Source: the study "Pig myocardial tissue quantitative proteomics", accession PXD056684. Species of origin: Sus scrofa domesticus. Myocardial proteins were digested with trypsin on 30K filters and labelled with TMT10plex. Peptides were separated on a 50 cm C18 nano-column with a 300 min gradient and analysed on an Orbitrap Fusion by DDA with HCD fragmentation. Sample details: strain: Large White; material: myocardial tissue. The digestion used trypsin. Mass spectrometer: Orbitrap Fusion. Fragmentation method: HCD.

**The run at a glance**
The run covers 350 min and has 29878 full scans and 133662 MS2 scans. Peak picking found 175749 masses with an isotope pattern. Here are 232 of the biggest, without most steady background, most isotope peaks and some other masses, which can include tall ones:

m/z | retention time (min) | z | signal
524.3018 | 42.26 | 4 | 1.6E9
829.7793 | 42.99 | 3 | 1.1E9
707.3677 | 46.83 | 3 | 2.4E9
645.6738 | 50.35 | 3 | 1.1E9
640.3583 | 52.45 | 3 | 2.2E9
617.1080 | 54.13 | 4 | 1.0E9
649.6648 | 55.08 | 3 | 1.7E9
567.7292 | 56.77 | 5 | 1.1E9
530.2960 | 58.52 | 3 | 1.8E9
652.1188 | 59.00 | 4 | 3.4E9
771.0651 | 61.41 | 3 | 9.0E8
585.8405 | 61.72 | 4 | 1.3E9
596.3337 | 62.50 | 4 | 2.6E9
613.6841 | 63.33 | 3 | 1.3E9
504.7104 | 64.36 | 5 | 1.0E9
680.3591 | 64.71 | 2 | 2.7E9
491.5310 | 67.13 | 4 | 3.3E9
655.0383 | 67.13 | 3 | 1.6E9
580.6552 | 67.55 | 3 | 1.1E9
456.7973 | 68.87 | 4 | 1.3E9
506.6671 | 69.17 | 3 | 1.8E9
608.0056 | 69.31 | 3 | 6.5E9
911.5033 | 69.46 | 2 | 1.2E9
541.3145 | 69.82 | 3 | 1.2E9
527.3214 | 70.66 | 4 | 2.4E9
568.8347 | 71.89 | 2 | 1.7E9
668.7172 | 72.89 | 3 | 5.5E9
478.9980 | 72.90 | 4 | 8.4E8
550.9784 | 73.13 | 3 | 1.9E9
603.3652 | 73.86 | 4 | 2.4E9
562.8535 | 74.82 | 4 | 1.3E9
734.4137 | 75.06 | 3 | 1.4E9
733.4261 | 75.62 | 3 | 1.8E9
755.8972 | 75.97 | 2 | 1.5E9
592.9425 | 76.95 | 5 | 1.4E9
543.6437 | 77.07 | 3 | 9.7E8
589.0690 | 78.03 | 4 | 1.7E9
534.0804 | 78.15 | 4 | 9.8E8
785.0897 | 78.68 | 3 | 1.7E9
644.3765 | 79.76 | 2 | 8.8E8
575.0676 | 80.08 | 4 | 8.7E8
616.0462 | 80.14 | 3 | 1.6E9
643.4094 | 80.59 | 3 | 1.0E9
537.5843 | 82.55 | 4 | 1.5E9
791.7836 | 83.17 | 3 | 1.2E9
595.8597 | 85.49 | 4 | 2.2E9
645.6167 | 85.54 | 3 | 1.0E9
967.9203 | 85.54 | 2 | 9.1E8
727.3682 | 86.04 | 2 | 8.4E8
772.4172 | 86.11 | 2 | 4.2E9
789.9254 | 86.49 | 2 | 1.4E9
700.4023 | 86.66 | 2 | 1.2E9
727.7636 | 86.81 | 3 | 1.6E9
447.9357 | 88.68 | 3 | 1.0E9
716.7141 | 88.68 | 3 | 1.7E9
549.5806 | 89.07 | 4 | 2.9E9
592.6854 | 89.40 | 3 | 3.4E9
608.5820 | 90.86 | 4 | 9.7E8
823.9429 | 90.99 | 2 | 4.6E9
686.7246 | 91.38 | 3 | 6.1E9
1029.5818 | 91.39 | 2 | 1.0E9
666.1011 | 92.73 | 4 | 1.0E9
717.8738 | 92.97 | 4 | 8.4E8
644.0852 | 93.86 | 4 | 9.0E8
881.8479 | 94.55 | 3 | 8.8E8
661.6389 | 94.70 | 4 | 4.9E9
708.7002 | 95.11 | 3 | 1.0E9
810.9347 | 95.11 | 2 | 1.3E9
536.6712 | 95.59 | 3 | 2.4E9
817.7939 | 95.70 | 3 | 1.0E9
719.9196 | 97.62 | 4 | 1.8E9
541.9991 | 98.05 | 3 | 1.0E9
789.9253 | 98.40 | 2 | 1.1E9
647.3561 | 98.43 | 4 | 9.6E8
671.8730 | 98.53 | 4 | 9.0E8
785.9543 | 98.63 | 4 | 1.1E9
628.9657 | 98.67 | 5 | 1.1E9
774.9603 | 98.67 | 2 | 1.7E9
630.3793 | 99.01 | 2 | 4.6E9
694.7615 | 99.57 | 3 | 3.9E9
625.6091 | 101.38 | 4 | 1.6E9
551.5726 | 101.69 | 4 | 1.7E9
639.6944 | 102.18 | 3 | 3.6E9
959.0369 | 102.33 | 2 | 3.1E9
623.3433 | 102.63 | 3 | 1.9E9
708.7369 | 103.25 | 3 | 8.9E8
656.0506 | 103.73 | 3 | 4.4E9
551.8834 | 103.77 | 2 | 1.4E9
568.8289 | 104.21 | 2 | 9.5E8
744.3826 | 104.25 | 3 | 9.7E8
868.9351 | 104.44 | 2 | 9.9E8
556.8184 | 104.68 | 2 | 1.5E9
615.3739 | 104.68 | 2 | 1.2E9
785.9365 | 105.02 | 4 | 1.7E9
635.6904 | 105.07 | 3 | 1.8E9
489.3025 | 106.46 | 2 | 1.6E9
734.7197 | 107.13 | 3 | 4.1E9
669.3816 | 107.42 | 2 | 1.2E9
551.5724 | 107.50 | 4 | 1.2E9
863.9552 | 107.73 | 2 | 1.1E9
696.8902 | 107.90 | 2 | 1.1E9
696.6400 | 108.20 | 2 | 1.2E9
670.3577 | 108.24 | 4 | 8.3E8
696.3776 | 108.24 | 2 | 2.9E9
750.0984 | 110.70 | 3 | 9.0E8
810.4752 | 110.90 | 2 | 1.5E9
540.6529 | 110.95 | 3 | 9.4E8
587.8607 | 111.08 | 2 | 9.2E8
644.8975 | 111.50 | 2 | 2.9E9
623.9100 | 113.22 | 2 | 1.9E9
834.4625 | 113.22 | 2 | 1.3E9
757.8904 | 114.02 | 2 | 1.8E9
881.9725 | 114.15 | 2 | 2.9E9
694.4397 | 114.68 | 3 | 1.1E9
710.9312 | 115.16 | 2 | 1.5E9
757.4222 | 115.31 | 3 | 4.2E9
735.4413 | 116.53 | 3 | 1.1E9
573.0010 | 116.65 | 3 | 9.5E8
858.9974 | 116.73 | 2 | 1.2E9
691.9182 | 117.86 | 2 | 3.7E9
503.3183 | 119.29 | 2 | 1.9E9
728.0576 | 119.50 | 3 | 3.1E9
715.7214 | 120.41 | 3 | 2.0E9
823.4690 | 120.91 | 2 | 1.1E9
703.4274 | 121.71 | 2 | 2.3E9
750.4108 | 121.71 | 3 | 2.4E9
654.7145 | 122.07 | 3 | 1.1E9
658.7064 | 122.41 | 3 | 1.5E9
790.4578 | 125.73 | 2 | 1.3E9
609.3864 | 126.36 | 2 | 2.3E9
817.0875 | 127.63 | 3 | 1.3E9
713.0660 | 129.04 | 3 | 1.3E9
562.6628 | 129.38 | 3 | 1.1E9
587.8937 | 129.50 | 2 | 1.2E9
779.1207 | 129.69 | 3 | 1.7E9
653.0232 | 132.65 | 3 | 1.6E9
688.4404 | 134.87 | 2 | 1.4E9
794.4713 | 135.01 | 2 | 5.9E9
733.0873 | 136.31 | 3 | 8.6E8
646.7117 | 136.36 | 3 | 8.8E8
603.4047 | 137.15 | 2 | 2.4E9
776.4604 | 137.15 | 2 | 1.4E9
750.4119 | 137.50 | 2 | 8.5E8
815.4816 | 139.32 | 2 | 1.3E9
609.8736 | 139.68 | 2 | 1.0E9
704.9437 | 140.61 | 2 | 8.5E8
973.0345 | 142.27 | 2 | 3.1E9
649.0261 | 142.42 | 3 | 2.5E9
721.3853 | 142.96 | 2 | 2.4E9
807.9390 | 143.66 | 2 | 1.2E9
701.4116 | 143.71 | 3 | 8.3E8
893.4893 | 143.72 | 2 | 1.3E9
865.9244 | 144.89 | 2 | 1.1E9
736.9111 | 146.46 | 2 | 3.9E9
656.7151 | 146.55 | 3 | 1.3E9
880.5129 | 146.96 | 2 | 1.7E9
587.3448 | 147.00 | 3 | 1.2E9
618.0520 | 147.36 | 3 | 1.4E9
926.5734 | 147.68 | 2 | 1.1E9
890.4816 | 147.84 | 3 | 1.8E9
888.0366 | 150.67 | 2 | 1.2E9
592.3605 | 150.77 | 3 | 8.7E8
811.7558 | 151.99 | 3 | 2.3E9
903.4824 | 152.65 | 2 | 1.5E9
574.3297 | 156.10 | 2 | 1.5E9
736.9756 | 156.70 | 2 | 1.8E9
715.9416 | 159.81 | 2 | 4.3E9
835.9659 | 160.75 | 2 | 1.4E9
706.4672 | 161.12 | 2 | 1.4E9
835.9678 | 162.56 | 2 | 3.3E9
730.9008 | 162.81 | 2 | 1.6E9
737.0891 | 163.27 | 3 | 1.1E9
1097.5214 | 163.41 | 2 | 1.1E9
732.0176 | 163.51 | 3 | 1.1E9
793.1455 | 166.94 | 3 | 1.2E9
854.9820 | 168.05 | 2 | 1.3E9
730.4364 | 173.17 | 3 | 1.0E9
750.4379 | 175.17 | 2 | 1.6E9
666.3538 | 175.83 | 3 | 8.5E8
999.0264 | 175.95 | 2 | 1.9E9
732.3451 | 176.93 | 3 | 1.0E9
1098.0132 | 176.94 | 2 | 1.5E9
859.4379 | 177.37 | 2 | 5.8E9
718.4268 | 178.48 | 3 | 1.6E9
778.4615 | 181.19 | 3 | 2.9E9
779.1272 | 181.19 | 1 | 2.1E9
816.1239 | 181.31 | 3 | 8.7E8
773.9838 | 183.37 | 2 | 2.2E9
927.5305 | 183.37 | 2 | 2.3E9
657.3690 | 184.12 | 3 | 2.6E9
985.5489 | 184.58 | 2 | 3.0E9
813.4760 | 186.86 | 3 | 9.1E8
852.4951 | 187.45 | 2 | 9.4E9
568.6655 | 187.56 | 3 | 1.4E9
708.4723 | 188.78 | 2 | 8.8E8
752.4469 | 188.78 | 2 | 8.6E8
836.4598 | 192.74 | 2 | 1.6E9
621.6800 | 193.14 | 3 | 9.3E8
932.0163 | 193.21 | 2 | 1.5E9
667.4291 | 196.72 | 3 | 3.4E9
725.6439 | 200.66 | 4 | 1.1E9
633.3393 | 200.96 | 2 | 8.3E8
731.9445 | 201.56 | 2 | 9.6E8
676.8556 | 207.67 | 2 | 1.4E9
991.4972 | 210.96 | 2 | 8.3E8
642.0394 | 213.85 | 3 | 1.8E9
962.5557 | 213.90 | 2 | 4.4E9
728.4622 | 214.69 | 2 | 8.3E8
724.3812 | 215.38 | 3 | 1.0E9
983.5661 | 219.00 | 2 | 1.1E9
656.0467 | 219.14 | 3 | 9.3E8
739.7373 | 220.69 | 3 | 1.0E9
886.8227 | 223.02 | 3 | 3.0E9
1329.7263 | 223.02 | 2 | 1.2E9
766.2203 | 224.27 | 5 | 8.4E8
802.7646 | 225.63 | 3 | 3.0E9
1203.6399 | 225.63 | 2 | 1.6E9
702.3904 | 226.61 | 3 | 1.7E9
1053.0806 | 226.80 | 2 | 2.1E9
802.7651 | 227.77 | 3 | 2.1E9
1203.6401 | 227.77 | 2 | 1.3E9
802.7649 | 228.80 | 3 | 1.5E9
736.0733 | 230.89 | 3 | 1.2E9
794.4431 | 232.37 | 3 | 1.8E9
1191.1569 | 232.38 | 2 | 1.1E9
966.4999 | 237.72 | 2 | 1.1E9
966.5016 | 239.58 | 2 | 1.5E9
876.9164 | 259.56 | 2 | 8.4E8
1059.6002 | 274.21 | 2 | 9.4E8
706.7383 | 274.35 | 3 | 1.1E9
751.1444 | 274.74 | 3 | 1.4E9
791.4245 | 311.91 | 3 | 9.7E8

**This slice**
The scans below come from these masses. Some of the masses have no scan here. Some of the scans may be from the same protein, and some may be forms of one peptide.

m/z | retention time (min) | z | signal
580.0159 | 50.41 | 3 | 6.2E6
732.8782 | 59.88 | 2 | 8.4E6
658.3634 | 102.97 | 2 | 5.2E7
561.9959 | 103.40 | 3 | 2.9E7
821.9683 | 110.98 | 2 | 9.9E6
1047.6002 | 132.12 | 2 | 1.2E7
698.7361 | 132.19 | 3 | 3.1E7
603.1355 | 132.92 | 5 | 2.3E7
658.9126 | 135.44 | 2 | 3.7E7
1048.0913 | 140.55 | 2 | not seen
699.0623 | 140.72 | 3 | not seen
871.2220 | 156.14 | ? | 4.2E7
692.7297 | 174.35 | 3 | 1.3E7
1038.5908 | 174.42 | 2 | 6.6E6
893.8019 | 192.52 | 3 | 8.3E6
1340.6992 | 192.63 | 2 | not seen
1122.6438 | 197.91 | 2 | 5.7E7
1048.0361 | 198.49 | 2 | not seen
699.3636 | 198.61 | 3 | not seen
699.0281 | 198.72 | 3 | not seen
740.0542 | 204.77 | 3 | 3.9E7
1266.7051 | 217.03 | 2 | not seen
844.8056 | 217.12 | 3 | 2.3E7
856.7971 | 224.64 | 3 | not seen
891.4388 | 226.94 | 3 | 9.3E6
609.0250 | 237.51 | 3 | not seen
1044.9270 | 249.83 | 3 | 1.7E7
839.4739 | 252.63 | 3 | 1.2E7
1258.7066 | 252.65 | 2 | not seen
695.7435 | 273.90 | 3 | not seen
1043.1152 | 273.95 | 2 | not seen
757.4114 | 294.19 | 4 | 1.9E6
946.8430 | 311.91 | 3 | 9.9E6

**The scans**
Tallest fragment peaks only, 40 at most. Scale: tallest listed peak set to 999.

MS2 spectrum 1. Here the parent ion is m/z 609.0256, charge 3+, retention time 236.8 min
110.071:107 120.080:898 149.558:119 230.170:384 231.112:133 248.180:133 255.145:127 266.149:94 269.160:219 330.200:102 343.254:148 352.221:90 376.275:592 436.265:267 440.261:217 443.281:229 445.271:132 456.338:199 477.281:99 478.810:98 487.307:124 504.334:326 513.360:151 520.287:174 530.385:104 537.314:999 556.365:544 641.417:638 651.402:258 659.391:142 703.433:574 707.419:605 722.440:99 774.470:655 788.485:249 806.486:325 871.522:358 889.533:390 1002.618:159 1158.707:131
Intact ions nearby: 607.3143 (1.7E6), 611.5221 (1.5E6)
Ion assignments: 120.08 -> F immonium; 230.17 -> tag ion; 376.28 -> y1; 443.28 -> b3; 487.31 -> y2-NH3; 504.33 -> y2; 556.37 -> b4; 651.40 -> y3; 703.43 -> b5; 722.44 -> y4; 774.47 -> b6
Peptide matches:
1. [+229.1629]-GGVLFAITDAFQK[+229.1629]	99%

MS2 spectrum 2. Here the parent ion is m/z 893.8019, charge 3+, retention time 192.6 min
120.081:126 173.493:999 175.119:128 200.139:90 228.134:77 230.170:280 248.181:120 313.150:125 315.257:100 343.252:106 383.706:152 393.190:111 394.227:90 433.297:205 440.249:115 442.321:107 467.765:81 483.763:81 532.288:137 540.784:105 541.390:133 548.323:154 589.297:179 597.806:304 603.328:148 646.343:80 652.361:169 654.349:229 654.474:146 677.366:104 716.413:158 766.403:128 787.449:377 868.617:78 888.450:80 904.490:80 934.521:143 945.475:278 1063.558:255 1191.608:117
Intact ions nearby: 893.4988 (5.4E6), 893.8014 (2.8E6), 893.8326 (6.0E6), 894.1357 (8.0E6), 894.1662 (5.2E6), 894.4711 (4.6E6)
Ion assignments: 120.08 -> F immonium; 175.12 -> y1; 230.17 -> tag ion; 313.15 -> int PSAG; 532.29 -> b3; 603.33 -> b4; 716.41 -> b5; 787.45 -> b6; 888.45 -> y9; 934.52 -> b7; 945.48 -> y10; 1063.56 -> b8; 1191.61 -> y12
Peptide matches:
1. [+229.1629]-SSQALAFEPSAGIFVGNAGATGLER	90%

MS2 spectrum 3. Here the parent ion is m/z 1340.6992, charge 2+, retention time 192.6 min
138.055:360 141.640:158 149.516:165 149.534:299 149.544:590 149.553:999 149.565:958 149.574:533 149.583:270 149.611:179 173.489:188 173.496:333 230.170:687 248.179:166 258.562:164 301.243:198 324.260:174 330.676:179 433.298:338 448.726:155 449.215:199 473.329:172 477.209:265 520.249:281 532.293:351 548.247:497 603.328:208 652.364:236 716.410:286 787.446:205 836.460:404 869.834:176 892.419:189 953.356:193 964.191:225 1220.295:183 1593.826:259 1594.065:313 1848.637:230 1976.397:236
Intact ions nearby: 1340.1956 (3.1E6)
Ion assignments: 230.17 -> tag ion; 532.29 -> b3; 603.33 -> b4; 716.41 -> b5; 787.45 -> b6
Peptide matches:
1. [+229.1629]-SSQALAFEPSAGIFVGNAGATGLER selected as M+1	60%
2. something else	40%

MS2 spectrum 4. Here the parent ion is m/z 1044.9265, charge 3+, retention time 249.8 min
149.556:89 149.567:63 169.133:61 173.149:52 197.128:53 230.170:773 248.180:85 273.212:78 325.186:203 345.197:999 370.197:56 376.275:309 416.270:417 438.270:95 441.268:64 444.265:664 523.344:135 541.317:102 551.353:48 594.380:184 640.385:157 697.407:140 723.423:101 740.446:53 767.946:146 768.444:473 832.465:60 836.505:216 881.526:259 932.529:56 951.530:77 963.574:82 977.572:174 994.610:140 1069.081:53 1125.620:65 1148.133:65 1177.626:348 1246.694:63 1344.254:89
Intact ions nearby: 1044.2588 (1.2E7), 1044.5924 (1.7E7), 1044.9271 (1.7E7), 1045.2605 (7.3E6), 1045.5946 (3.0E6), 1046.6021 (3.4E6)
Ion assignments: -
Peptide matches: none found

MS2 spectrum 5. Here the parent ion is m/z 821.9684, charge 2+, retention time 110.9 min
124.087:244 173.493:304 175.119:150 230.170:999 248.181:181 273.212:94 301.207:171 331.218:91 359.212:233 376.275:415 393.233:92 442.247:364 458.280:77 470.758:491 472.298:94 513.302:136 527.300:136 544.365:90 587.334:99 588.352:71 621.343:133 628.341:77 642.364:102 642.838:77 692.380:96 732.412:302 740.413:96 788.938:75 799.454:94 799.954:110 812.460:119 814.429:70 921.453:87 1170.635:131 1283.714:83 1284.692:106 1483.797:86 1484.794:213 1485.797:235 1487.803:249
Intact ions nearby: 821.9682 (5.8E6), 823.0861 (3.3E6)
Ion assignments: 230.17 -> tag ion; 273.21 -> a1; 301.21 -> b1; 376.28 -> y1; 740.41 -> b5
Peptide matches:
1. [+229.1629]-APINDVLAEDK[+229.1629]	60%
2. something else	40%

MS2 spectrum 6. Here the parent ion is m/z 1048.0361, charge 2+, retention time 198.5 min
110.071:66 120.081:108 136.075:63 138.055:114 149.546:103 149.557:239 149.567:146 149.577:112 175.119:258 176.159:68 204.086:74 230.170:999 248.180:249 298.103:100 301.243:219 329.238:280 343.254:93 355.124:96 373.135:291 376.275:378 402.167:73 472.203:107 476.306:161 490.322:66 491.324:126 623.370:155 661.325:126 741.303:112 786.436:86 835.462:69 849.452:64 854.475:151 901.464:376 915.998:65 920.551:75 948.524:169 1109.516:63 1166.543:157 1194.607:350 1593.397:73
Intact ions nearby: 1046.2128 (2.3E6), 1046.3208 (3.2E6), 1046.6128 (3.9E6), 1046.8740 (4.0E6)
Ion assignments: 120.08 -> F immonium; 136.08 -> Y immonium; 175.12 -> y1; 230.17 -> tag ion; 301.24 -> a1; 329.24 -> b1; 476.31 -> b2; 623.37 -> b3; 786.44 -> b4; 854.48 -> y8; 901.46 -> b5; 1194.61 -> y11
Peptide matches:
1. [+229.1629]-VFFYDPENPPGSEVLR	90%

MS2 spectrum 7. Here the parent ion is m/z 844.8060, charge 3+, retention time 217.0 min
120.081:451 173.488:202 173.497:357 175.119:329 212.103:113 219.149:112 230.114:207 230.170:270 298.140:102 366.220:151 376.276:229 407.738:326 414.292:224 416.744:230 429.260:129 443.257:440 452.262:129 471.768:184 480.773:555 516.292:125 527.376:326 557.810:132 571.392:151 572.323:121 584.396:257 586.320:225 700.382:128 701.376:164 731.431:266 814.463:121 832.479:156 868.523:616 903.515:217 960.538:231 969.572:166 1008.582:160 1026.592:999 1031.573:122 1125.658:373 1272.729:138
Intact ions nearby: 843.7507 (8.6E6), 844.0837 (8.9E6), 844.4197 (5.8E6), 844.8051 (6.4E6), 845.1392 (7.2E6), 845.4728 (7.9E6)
Ion assignments: 120.08 -> F immonium; 175.12 -> y1; 212.10 -> int TAG-H2O; 230.11 -> int TAG; 230.17 -> tag ion; 298.14 -> int PAE; 414.29 -> b2; 527.38 -> b3; 571.39 -> y5; 584.40 -> b4; 731.43 -> b5; 814.46 -> b6-H2O; 832.48 -> b6; 868.52 -> y8; 903.52 -> b7; 960.54 -> b8; 969.57 -> y9; 1008.58 -> y10-H2O; 1026.59 -> y10; 1031.57 -> b9; 1125.66 -> y11; 1272.73 -> y12
Peptide matches:
1. [+229.1629]-ALIGM[+15.9949]TAGATGAFVGTPAEVALIR	99%

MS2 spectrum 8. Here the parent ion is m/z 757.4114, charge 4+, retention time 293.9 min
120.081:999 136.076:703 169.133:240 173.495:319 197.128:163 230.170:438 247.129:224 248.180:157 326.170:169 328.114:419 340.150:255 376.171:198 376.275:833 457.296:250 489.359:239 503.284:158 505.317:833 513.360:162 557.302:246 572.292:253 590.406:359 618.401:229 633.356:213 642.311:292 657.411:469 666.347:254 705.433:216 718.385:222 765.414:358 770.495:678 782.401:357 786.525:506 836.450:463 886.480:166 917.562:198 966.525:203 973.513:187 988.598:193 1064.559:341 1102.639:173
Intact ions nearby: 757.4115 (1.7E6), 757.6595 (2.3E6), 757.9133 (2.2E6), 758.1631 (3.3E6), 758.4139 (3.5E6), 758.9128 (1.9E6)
Ion assignments: 120.08 -> F immonium; 230.17 -> tag ion; 457.30 -> b2; 557.30 -> y5
Peptide matches:
1. [+229.1629]-QVPVGPDGLPLLDGGPPLGPFTDGPLDR selected as M+1	55%
2. [+229.1629]-QLSYC[+57.0215]K[+229.1629]NDIRDTVGIWGEGK[+229.1629]	10%
3. something else	35%
Different peptides fit this precursor.

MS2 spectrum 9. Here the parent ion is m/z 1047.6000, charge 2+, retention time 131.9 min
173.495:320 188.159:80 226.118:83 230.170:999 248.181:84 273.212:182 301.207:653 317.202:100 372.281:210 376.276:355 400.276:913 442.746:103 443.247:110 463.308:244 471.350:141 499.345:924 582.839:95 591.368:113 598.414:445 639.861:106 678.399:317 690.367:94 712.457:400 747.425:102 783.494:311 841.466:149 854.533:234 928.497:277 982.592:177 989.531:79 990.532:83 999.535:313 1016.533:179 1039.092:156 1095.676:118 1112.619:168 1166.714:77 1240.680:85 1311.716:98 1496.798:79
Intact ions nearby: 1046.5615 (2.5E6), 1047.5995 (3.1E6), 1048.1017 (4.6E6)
Ion assignments: 230.17 -> tag ion; 273.21 -> a1; 301.21 -> b1; 372.28 -> a2; 376.28 -> y1; 400.28 -> b2; 463.31 -> y2; 471.35 -> a3; 499.35 -> b3; 591.37 -> y3; 598.41 -> b4; 678.40 -> y4; 712.46 -> b5; 783.49 -> b6; 841.47 -> y5; 854.53 -> b7; 928.50 -> y6; 982.59 -> b8; 999.54 -> y7; 1039.09 -> precursor-NH3++; 1095.68 -> b9; 1112.62 -> y8; 1166.71 -> b10; 1240.68 -> y9; 1311.72 -> y10; 1496.80 -> y12
Peptide matches:
1. [+229.1629]-AVVVNAAQLASYSQSK[+229.1629]	99%

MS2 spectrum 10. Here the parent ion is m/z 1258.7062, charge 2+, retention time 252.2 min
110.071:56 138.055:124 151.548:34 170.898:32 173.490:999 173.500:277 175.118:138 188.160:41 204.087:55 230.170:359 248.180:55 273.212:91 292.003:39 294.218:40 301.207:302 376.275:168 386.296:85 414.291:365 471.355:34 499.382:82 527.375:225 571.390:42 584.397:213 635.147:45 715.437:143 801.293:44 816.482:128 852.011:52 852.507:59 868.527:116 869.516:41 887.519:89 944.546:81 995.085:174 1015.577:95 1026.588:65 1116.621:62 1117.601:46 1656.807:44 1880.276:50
Against scan 7, the neutral mass is about 16.00 Da lighter. Recurring here: that scan's b2, b3, b4, y1, y5, y8 and y10. Shifted by that mass: that scan's b5 to 715.44, b6 to 816.48, b7 to 887.52, b8 to 944.55, b9 to 1015.58.
Ion assignments: 175.12 -> y1; 230.17 -> tag ion; 273.21 -> a1; 301.21 -> b1; 386.30 -> a2; 414.29 -> b2; 499.38 -> a3; 527.38 -> b3; 571.39 -> y5; 584.40 -> b4; 715.44 -> b5; 816.48 -> b6; 868.53 -> y8; 869.52 -> b7-H2O; 887.52 -> b7; 944.55 -> b8; 1015.58 -> b9; 1026.59 -> y10; 1116.62 -> b10
Peptide matches:
1. [+229.1629]-ALIGMTAGATGAFVGTPAEVALIR	99%

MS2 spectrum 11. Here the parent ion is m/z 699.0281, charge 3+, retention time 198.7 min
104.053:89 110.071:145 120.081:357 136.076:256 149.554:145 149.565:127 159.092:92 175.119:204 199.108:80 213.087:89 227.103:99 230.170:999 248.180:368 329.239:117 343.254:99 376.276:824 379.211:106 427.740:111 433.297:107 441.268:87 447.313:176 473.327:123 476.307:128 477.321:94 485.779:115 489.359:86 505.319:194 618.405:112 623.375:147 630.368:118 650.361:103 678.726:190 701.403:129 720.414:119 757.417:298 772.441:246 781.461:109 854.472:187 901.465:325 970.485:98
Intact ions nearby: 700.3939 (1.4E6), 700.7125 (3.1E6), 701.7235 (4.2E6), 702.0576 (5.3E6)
Same neutral mass as scan 6, at another charge and at about the same time. Shared peaks include that scan's b1, b2, b3, b5, y1 and y8.
Ion assignments: 120.08 -> F immonium; 136.08 -> Y immonium; 175.12 -> y1; 230.17 -> tag ion; 329.24 -> b1; 379.21 -> y7++; 427.74 -> y8++; 476.31 -> b2; 623.38 -> b3; 757.42 -> y7; 854.47 -> y8; 901.47 -> b5
Peptide matches:
1. [+229.1629]-VFFYDPENPPGSEVLR	90%

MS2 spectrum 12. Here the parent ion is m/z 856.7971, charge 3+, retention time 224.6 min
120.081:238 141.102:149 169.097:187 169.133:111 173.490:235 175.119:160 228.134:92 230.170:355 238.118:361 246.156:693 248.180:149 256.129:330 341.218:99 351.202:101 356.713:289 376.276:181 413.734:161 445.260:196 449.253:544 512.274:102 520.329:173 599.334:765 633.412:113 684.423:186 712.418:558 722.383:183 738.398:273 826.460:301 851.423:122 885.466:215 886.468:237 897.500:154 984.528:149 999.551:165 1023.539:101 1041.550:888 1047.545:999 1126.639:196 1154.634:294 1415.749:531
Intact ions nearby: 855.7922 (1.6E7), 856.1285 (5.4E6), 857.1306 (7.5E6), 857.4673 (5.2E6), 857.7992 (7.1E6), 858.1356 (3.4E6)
Ion assignments: 175.12 -> y1; 230.17 -> tag ion; 246.16 -> y2; 684.42 -> a6; 712.42 -> b6; 722.38 -> y12++; 851.42 -> b16-H2O++; 885.47 -> y16++; 886.47 -> b8
Peptide matches:
1. [+229.1629]-SLPGAGSSAAPLPHSC[+57.0215]PPPRRAR	85%
2. something else	15%
Probably co-isolated: [+229.1629]-ASGPGLNASGIPASLPVEFTIDAR, charge 3, m/z 857.13; its peaks: 445.26 -> b3; 599.33 -> b5; 826.46 -> b7; 897.50 -> b8; 984.53 -> b9; 1041.55 -> b10; 1047.55 -> y9; 1154.63 -> b11; 1415.75 -> y13

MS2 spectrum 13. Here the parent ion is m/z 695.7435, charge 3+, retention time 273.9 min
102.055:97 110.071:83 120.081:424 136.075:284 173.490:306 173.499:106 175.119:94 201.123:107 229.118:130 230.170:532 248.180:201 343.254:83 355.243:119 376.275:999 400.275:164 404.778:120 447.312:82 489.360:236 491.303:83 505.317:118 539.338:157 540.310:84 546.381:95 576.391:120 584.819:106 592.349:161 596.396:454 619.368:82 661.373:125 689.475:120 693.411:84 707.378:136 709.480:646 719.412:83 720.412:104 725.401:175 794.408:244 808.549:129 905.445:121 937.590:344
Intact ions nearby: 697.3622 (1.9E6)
Ion assignments: 102.06 -> E immonium; 201.12 -> int VE-CO; 229.12 -> int VE; 230.17 -> tag ion; 376.28 -> y1; 400.28 -> b2; 491.30 -> y2; 592.35 -> y3; 596.40 -> b4; 707.38 -> y4; 709.48 -> b5; 794.41 -> y5; 808.55 -> b6; 905.45 -> y6-NH3; 937.59 -> b7
Peptide matches:
1. [+229.1629]-GLPVLVELLQSDTDK[+229.1629]	99%

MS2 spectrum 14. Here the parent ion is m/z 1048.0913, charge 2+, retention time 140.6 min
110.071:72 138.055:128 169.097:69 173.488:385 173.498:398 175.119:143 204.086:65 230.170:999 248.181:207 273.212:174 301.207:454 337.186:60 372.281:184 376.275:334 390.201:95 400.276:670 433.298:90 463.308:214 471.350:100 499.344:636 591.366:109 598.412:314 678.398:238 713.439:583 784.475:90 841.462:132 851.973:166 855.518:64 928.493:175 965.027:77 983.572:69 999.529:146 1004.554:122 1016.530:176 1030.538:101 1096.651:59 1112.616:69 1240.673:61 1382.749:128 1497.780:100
Relative to scan 9, the neutral mass is about 0.98 Da heavier. Shared peaks include that scan's y2, y3, y4, y5, y6, y7, y8 and y9. Moved by the same mass: that scan's b5 to 713.44, b6 to 784.48, b7 to 855.52, b8 to 983.57, b9 to 1096.65.
Ion assignments: 230.17 -> tag ion; 273.21 -> a1; 301.21 -> b1; 372.28 -> a2; 376.28 -> y1; 400.28 -> b2; 463.31 -> y2; 471.35 -> a3; 499.34 -> b3; 591.37 -> y3; 598.41 -> b4; 678.40 -> y4; 713.44 -> b5; 784.48 -> b6; 841.46 -> y5; 855.52 -> b7; 928.49 -> y6; 983.57 -> b8; 999.53 -> y7; 1096.65 -> b9; 1112.62 -> y8; 1240.67 -> y9; 1382.75 -> y11; 1497.78 -> y12
Peptide matches:
1. [+229.1629]-AVVVN[+0.9840]AAQLASYSQSK[+229.1629]	99%

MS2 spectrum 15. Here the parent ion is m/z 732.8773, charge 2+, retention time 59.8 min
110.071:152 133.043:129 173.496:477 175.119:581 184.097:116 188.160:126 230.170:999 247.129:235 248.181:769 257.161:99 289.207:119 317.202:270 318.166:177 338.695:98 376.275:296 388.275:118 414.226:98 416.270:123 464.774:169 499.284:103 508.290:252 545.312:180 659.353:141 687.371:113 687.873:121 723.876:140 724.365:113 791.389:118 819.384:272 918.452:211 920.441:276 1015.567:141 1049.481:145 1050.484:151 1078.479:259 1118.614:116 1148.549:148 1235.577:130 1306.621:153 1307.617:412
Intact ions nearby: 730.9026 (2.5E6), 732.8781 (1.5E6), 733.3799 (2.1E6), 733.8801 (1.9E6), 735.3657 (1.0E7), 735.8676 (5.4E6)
Ion assignments: 133.04 -> C(cam) immonium; 175.12 -> y1; 230.17 -> tag ion; 257.16 -> y2-NH3; 289.21 -> a1; 317.20 -> b1; 388.28 -> a2; 416.27 -> b2; 545.31 -> b3; 659.35 -> b4; 723.88 -> precursor-H2O++; 724.37 -> precursor-NH3++; 791.39 -> a5; 819.38 -> b5; 918.45 -> b6; 920.44 -> y7; 1049.48 -> y8; 1050.48 -> a7; 1078.48 -> b7; 1148.55 -> y9
Peptide matches:
1. [+229.1629]-SVENC[+57.0215]VC[+57.0215]IVR	99%

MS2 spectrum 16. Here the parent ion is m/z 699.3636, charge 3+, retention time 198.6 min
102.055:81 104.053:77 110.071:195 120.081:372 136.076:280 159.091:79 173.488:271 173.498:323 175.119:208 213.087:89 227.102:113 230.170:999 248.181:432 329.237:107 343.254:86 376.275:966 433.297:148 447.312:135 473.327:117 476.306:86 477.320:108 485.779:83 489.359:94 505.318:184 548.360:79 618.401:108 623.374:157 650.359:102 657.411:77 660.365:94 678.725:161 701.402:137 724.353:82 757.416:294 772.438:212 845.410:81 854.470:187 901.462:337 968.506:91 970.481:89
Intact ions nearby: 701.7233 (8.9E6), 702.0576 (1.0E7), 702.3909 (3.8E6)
Ion assignments: 102.06 -> E immonium; 120.08 -> F immonium; 136.08 -> Y immonium; 175.12 -> y1; 230.17 -> tag ion; 329.24 -> b1; 476.31 -> b2; 623.37 -> b3; 660.37 -> y6; 757.42 -> y7; 854.47 -> y8; 901.46 -> b5; 968.51 -> y9
Peptide matches:
1. [+229.1629]-VFFYDPENPPGSEVLR selected as M+1	99%

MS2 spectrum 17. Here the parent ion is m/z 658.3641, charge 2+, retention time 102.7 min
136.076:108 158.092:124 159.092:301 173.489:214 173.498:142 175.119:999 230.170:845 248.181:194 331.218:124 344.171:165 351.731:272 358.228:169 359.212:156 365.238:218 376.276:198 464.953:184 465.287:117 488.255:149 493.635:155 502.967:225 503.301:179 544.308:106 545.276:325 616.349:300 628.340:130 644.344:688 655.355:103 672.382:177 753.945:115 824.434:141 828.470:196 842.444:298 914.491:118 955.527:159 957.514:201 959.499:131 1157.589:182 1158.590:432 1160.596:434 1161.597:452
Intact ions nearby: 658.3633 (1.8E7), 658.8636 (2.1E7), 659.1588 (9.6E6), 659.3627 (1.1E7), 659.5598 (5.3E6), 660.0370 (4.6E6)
Ion assignments: 158.09 -> y1-NH3; 159.09 -> W immonium; 175.12 -> y1; 230.17 -> tag ion; 331.22 -> a1; 344.17 -> y2-NH3; 359.21 -> b1; 488.26 -> b2; 545.28 -> b3; 616.35 -> a4; 644.34 -> b4; 655.36 -> y5-NH3; 672.38 -> y5; 824.43 -> b6-H2O; 828.47 -> y7; 842.44 -> b6; 955.53 -> b7; 957.51 -> y8
Peptide matches:
1. [+229.1629]-EEGVPTLWR	99%

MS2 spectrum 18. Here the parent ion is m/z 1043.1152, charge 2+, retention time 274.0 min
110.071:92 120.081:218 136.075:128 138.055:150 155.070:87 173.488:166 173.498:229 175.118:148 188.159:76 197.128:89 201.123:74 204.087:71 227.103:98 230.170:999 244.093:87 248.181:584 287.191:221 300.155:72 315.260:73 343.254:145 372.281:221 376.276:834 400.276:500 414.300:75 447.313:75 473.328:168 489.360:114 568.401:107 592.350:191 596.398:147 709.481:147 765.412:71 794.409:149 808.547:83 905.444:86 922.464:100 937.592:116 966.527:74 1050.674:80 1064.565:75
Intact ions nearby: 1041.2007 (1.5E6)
The same neutral mass as scan 13, in a different charge state and at about the same time. The peaks in common include scan 13's b2, b4, b5, b6, b7, y1, y3 and y5.
Ion assignments: 230.17 -> tag ion; 287.19 -> b1; 372.28 -> a2; 376.28 -> y1; 400.28 -> b2; 568.40 -> a4; 592.35 -> y3; 596.40 -> b4; 709.48 -> b5; 794.41 -> y5; 808.55 -> b6; 905.44 -> y6-NH3; 922.46 -> y6; 937.59 -> b7; 1050.67 -> b8
Peptide matches:
1. [+229.1629]-GLPVLVELLQSDTDK[+229.1629]	99%

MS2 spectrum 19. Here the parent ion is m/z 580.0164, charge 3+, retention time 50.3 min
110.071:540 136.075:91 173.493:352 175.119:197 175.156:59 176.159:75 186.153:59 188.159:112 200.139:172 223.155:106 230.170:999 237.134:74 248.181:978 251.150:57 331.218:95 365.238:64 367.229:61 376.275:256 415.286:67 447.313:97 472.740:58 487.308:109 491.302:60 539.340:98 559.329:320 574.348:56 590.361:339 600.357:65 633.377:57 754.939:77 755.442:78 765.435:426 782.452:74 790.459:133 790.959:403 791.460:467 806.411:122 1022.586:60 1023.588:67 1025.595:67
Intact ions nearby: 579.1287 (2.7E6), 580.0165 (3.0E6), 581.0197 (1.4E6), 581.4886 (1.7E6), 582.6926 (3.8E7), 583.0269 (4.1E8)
Ion assignments: 136.08 -> Y immonium; 230.17 -> tag ion; 331.22 -> b1; 376.28 -> y1; 487.31 -> b5++; 539.34 -> y2; 559.33 -> b3; 590.36 -> y6++; 600.36 -> b7++; 765.44 -> y4
Peptide matches:
1. [+229.1629]-TIDGK[+229.1629]PEYK[+229.1629]	99%

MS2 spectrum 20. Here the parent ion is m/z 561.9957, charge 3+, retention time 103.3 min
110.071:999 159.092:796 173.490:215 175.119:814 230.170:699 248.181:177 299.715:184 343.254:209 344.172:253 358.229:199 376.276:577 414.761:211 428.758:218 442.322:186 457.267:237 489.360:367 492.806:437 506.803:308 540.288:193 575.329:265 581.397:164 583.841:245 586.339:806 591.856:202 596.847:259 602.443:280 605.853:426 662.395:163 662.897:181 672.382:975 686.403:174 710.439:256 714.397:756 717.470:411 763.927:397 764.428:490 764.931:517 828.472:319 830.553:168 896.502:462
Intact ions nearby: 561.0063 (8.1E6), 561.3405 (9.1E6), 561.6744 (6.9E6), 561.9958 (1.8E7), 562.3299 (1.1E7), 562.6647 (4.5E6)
Relative to scan 17, the neutral mass is about 368.25 Da heavier. Recurring here: scan 17's y1, y5 and y7.
Ion assignments: 159.09 -> W immonium; 175.12 -> y1; 230.17 -> tag ion; 299.72 -> b3++; 343.25 -> b1; 344.17 -> y2-NH3; 428.76 -> b5++; 442.32 -> b2; 457.27 -> b6++; 506.80 -> b7++; 575.33 -> y4; 581.40 -> b3-NH3; 596.85 -> b9-H2O++; 605.85 -> b9++; 662.40 -> b10++; 662.90 -> b10++ iso1; 672.38 -> y5; 710.44 -> b4-NH3; 828.47 -> y7; 896.50 -> b6-NH3
Peptide matches:
1. [+229.1629]-IVREEGVPTLWR	99%
Probably co-isolated: [+229.1629]-QLDQHLDLLK[+229.1629], charge 3, m/z 561.01; its peaks: 376.28 -> y1; 489.36 -> y2; 586.34 -> b3; 602.44 -> y3; 714.40 -> b4; 717.47 -> y4; 830.55 -> y5

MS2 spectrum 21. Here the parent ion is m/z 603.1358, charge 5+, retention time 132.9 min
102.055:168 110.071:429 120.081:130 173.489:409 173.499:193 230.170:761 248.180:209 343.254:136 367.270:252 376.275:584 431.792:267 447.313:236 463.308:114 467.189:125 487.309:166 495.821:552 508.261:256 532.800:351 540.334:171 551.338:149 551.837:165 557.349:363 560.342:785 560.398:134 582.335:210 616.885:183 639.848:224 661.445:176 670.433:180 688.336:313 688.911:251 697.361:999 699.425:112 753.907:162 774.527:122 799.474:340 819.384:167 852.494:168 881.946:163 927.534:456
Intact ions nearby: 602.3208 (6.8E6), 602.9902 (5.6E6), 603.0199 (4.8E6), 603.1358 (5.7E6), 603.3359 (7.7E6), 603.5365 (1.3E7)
Ion assignments: -
Peptide matches: unidentified

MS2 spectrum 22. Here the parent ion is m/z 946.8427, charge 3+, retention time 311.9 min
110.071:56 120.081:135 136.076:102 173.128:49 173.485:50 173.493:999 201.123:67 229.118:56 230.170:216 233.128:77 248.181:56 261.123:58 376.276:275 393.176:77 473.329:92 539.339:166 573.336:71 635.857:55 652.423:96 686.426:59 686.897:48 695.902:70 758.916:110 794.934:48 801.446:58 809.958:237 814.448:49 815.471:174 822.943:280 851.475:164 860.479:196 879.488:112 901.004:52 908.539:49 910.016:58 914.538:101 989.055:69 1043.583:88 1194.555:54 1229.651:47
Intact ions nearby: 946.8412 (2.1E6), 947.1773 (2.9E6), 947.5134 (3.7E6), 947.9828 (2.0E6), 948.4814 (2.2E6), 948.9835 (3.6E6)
Ion assignments: 136.08 -> Y immonium; 230.17 -> tag ion; 376.28 -> y1; 539.34 -> y2; 652.42 -> y3; 686.43 -> b4; 815.47 -> b5; 908.54 -> y5; 914.54 -> b6; 1043.58 -> b7; 1229.65 -> b9
Peptide matches:
1. [+229.1629]-ITLEEVEGESLDLC[+57.0215]LQQLYK[+229.1629]	90%

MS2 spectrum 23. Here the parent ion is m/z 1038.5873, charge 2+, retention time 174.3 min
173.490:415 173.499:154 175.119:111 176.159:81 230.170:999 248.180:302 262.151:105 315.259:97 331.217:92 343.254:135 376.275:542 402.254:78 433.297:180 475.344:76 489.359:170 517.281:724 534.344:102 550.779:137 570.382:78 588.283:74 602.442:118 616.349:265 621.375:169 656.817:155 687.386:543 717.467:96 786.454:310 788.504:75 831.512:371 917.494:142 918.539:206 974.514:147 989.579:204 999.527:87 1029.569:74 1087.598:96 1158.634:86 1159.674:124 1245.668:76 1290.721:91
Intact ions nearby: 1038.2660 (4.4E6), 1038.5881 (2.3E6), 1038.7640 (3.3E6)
Ion assignments: 230.17 -> tag ion; 331.22 -> b1; 376.28 -> y1; 402.25 -> b2; 433.30 -> y2; 517.28 -> b3; 534.34 -> y3; 616.35 -> b4; 621.38 -> y4; 687.39 -> b5; 786.45 -> b6; 831.51 -> y6; 917.49 -> b7; 918.54 -> y7; 974.51 -> b8; 989.58 -> y8; 1087.60 -> b9; 1158.63 -> b10; 1245.67 -> b11; 1290.72 -> y11
Peptide matches:
1. [+229.1629]-TADVAVMGLASPLSTGK[+229.1629]	99%

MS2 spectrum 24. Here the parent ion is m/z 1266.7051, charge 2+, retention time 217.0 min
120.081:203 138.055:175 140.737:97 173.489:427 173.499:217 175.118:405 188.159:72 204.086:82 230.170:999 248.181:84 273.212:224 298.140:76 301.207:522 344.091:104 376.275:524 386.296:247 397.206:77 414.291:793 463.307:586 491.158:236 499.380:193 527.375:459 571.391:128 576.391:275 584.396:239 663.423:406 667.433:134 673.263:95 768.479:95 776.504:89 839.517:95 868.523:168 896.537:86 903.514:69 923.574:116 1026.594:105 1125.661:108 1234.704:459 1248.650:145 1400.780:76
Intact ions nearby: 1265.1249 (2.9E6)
Same neutral mass as scan 7, at another charge and at about the same time. Recurring here: that scan's b3, b4, b7, y1, y5, y8, y10 and y11.
Ion assignments: 120.08 -> F immonium; 175.12 -> y1; 230.17 -> tag ion; 273.21 -> a1; 298.14 -> int PAE; 301.21 -> b1; 386.30 -> a2; 397.21 -> int PAEV; 414.29 -> b2; 499.38 -> a3; 527.38 -> b3; 571.39 -> y5; 584.40 -> b4; 667.43 -> b5-CH4SO; 768.48 -> b6-CH4SO; 839.52 -> b7-CH4SO; 868.52 -> y8; 896.54 -> b8-CH4SO; 903.51 -> b7; 1026.59 -> y10; 1125.66 -> y11; 1234.70 -> precursor-CH4SO++; 1400.78 -> y14
Peptide matches:
1. [+229.1629]-ALIGM[+15.9949]TAGATGAFVGTPAEVALIR	90%

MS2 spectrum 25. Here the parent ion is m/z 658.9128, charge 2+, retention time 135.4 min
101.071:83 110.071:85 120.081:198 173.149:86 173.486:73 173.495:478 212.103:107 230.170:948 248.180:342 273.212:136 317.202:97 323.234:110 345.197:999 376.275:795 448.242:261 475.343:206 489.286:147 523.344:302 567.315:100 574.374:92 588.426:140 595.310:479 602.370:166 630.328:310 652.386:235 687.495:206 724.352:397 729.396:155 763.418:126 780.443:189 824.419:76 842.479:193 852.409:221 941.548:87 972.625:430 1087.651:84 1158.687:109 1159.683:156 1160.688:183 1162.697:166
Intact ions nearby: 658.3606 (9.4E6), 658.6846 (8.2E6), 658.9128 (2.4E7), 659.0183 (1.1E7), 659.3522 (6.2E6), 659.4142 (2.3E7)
Ion assignments: 230.17 -> tag ion; 317.20 -> a1; 345.20 -> b1; 376.28 -> y1; 475.34 -> y2; 588.43 -> y3; 630.33 -> b4; 687.50 -> y4; 729.40 -> b5; 842.48 -> b6; 941.55 -> b7; 972.63 -> y7
Peptide matches:
1. [+229.1629]-N[+0.9840]GLDVLVK[+229.1629]	99%

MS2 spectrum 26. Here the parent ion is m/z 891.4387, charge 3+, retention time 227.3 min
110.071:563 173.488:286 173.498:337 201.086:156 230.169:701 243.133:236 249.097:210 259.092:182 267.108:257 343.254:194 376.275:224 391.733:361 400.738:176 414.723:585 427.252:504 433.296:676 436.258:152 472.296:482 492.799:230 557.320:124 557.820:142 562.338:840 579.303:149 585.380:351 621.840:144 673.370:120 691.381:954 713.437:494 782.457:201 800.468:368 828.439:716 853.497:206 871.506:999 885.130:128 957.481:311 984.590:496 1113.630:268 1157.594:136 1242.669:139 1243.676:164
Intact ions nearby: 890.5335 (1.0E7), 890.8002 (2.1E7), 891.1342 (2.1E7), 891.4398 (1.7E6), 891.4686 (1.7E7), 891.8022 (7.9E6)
Ion assignments: 110.07 -> H immonium; 1157.59 -> b11
Peptide matches:
1. [+42.0106]-TQLITGDSIVSAEAVWDHVTM[+15.9949]ANR	60%
2. [+229.1629]-VSAVHC[+57.0215]QC[+57.0215]SC[+57.0215]FGHGAGRLQRR	15%
3. something else	25%
Different peptides fit this precursor.
Probably co-isolated: [+229.1629]-LELQSALEEAEASLEHEEGK[+229.1629], charge 3, m/z 890.80; its peaks: 376.28 -> y1; 433.30 -> y2; 472.30 -> b2; 562.34 -> y3; 585.38 -> b3; 691.38 -> y4; 713.44 -> b4; 800.47 -> b5; 828.44 -> y5; 871.51 -> b6; 957.48 -> y6; 984.59 -> b7; 1113.63 -> b8

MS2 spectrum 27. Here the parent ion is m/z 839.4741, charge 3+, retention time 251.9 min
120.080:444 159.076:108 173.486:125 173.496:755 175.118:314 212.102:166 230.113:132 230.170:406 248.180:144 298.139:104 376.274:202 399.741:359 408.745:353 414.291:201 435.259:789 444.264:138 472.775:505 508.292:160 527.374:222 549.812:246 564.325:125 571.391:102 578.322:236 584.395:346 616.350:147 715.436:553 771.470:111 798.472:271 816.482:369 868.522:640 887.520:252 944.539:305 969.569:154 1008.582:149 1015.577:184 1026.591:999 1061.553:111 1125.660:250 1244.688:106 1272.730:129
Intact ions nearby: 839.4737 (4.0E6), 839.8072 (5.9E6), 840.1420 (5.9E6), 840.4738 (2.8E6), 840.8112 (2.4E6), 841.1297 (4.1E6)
Same neutral mass as scan 10, at another charge and at about the same time. The peaks in common include that scan's b6, b7, b8, b9, y1, y5, y8 and y10.
Ion assignments: 120.08 -> F immonium; 159.08 -> int TG; 175.12 -> y1; 212.10 -> int TAG-H2O; 230.11 -> int TAG; 230.17 -> tag ion; 298.14 -> int PAE; 414.29 -> b2; 527.37 -> b3; 571.39 -> y5; 584.40 -> b4; 715.44 -> b5; 771.47 -> y7; 798.47 -> b6-H2O; 816.48 -> b6; 868.52 -> y8; 887.52 -> b7; 944.54 -> b8; 969.57 -> y9; 1008.58 -> y10-H2O; 1015.58 -> b9; 1026.59 -> y10; 1125.66 -> y11; 1244.69 -> b12; 1272.73 -> y12
Peptide matches:
1. [+229.1629]-ALIGMTAGATGAFVGTPAEVALIR	99%

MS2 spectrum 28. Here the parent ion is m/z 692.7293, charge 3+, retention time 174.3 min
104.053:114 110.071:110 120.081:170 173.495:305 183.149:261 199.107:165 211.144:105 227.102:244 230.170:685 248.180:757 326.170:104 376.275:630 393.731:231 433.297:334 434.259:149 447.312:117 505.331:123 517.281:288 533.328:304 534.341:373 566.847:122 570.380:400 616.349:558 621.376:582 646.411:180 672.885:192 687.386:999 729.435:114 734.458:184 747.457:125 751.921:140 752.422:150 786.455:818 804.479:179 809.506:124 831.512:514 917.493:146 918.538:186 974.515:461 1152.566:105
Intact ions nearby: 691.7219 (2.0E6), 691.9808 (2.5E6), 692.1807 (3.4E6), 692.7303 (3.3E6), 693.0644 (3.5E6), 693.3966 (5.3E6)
The same neutral mass as scan 23, at another charge and at about the same time. Shared peaks include that scan's b7, b8, y1, y2, y3, y4, y6 and y7.
Ion assignments: 104.05 -> M immonium; 183.15 -> int PL-CO; 211.14 -> int PL; 230.17 -> tag ion; 376.28 -> y1; 433.30 -> y2; 517.28 -> b3; 534.34 -> y3; 616.35 -> b4; 621.38 -> y4; 687.39 -> b5; 734.46 -> y5; 786.46 -> b6; 831.51 -> y6; 917.49 -> b7; 918.54 -> y7; 974.52 -> b8
Peptide matches:
1. [+229.1629]-TADVAVMGLASPLSTGK[+229.1629]	99%

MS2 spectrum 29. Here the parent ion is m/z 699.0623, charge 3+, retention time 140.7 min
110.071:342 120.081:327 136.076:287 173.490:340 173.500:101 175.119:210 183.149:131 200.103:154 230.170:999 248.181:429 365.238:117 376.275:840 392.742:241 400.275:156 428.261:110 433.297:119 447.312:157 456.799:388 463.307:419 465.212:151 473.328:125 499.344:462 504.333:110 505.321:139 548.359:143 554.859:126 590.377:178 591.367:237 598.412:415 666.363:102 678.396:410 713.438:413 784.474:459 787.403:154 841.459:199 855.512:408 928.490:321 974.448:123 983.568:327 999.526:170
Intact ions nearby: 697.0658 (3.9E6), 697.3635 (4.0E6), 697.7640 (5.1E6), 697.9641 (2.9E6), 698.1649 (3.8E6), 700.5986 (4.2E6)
The same neutral mass as scan 14, at another charge and at about the same time. Recurring here: scan 14's b8, y1, y2, y3, y4, y5, y6 and y7.
Ion assignments: 136.08 -> Y immonium; 200.10 -> int AQ; 230.17 -> tag ion; 376.28 -> y1; 400.28 -> b2; 463.31 -> y2; 499.34 -> b3; 591.37 -> y3; 598.41 -> b4; 678.40 -> y4; 713.44 -> b5; 784.47 -> b6; 841.46 -> y5; 855.51 -> b7; 928.49 -> y6; 983.57 -> b8; 999.53 -> y7
Peptide matches:
1. [+229.1629]-AVVVN[+0.9840]AAQLASYSQSK[+229.1629]	99%

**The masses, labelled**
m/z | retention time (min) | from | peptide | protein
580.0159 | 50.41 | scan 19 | [+229.1629]-TIDGK[+229.1629]PEYK[+229.1629] | SLC25A11
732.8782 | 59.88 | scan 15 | [+229.1629]-SVENC[+57.0215]VC[+57.0215]IVR | ARVCF
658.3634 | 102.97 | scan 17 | [+229.1629]-EEGVPTLWR | SLC25A11
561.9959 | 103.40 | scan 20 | [+229.1629]-IVREEGVPTLWR | SLC25A11
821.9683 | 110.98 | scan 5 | [+229.1629]-APINDVLAEDK[+229.1629] (uncertain) | MRPS22, if the peptide is right
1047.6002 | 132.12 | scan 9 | [+229.1629]-AVVVNAAQLASYSQSK[+229.1629] | SLC25A11
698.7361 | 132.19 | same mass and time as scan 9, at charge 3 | [+229.1629]-AVVVNAAQLASYSQSK[+229.1629] | SLC25A11
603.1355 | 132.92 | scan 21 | unknown | -
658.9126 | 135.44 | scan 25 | [+229.1629]-N[+0.9840]GLDVLVK[+229.1629] | SLC25A11
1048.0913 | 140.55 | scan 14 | [+229.1629]-AVVVN[+0.9840]AAQLASYSQSK[+229.1629] | SLC25A11
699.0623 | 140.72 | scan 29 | [+229.1629]-AVVVN[+0.9840]AAQLASYSQSK[+229.1629] | SLC25A11
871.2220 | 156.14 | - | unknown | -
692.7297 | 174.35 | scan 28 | [+229.1629]-TADVAVMGLASPLSTGK[+229.1629] | Collagen alpha-1(XV) chain (A0A480QLU3)
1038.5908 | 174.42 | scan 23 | [+229.1629]-TADVAVMGLASPLSTGK[+229.1629] | Collagen alpha-1(XV) chain (A0A480QLU3)
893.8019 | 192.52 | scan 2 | [+229.1629]-SSQALAFEPSAGIFVGNAGATGLER | Collagen alpha-1(XV) chain (A0A480QLU3)
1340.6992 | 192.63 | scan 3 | [+229.1629]-SSQALAFEPSAGIFVGNAGATGLER selected as M+1 (uncertain) | Collagen alpha-1(XV) chain (A0A480QLU3), if the peptide is right
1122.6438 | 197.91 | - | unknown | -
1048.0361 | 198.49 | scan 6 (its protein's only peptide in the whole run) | [+229.1629]-VFFYDPENPPGSEVLR | PON1 (rests on one peptide)
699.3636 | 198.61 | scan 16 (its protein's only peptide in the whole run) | [+229.1629]-VFFYDPENPPGSEVLR selected as M+1 | PON1 (rests on one peptide)
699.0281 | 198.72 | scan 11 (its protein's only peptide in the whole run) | [+229.1629]-VFFYDPENPPGSEVLR | PON1 (rests on one peptide)
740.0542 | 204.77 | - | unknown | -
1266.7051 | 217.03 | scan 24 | [+229.1629]-ALIGM[+15.9949]TAGATGAFVGTPAEVALIR | SLC25A11
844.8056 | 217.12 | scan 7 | [+229.1629]-ALIGM[+15.9949]TAGATGAFVGTPAEVALIR | SLC25A11
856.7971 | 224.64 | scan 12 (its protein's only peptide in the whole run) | [+229.1629]-SLPGAGSSAAPLPHSC[+57.0215]PPPRRAR | Transcription elongation factor Eaf N-terminal domain-containing protein (A0A8D1H9D5) (rests on one peptide)
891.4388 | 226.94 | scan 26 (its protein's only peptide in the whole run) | [+42.0106]-TQLITGDSIVSAEAVWDHVTM[+15.9949]ANR (uncertain) | Rho guanine nucleotide exchange factor 9 (A0A8D0N6S6), if the peptide is right (rests on one peptide)
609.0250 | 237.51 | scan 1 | [+229.1629]-GGVLFAITDAFQK[+229.1629] | Collagen alpha-1(XV) chain (A0A480QLU3)
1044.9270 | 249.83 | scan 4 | unknown | -
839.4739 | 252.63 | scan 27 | [+229.1629]-ALIGMTAGATGAFVGTPAEVALIR | SLC25A11
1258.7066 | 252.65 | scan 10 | [+229.1629]-ALIGMTAGATGAFVGTPAEVALIR | SLC25A11
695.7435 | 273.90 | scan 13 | [+229.1629]-GLPVLVELLQSDTDK[+229.1629] | ARVCF
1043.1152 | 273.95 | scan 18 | [+229.1629]-GLPVLVELLQSDTDK[+229.1629] | ARVCF
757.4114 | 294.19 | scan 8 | [+229.1629]-QVPVGPDGLPLLDGGPPLGPFTDGPLDR selected as M+1 (uncertain) | ARVCF, if the peptide is right
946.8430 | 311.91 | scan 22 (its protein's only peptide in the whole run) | [+229.1629]-ITLEEVEGESLDLC[+57.0215]LQQLYK[+229.1629] | PPM1E (rests on one peptide)

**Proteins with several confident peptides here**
- Scans 1, 2, 23 and 28: 3 peptides of Collagen alpha-1(XV) chain (A0A480QLU3). These scans cover residues 103-115, 189-213 and 1322-1338 of its 1366 residues. Scan 3 may belong here too.
- Scans 7, 9, 10, 14, 17, 19, 20, 24, 25, 27 and 29: 6 peptides of Mitochondrial 2-oxoglutarate/malate carrier protein (SLC25A11, F1RFX9). These scans cover residues 142-165, 190-201, 210-225 and 271-287 of its 333 residues.
- Scans 13, 15 and 18: 2 peptides of ARVCF delta catenin family member (ARVCF, A0A4X1UPB5). These scans cover residues 565-574 and 708-722 of its 961 residues. Scan 8 may belong here too.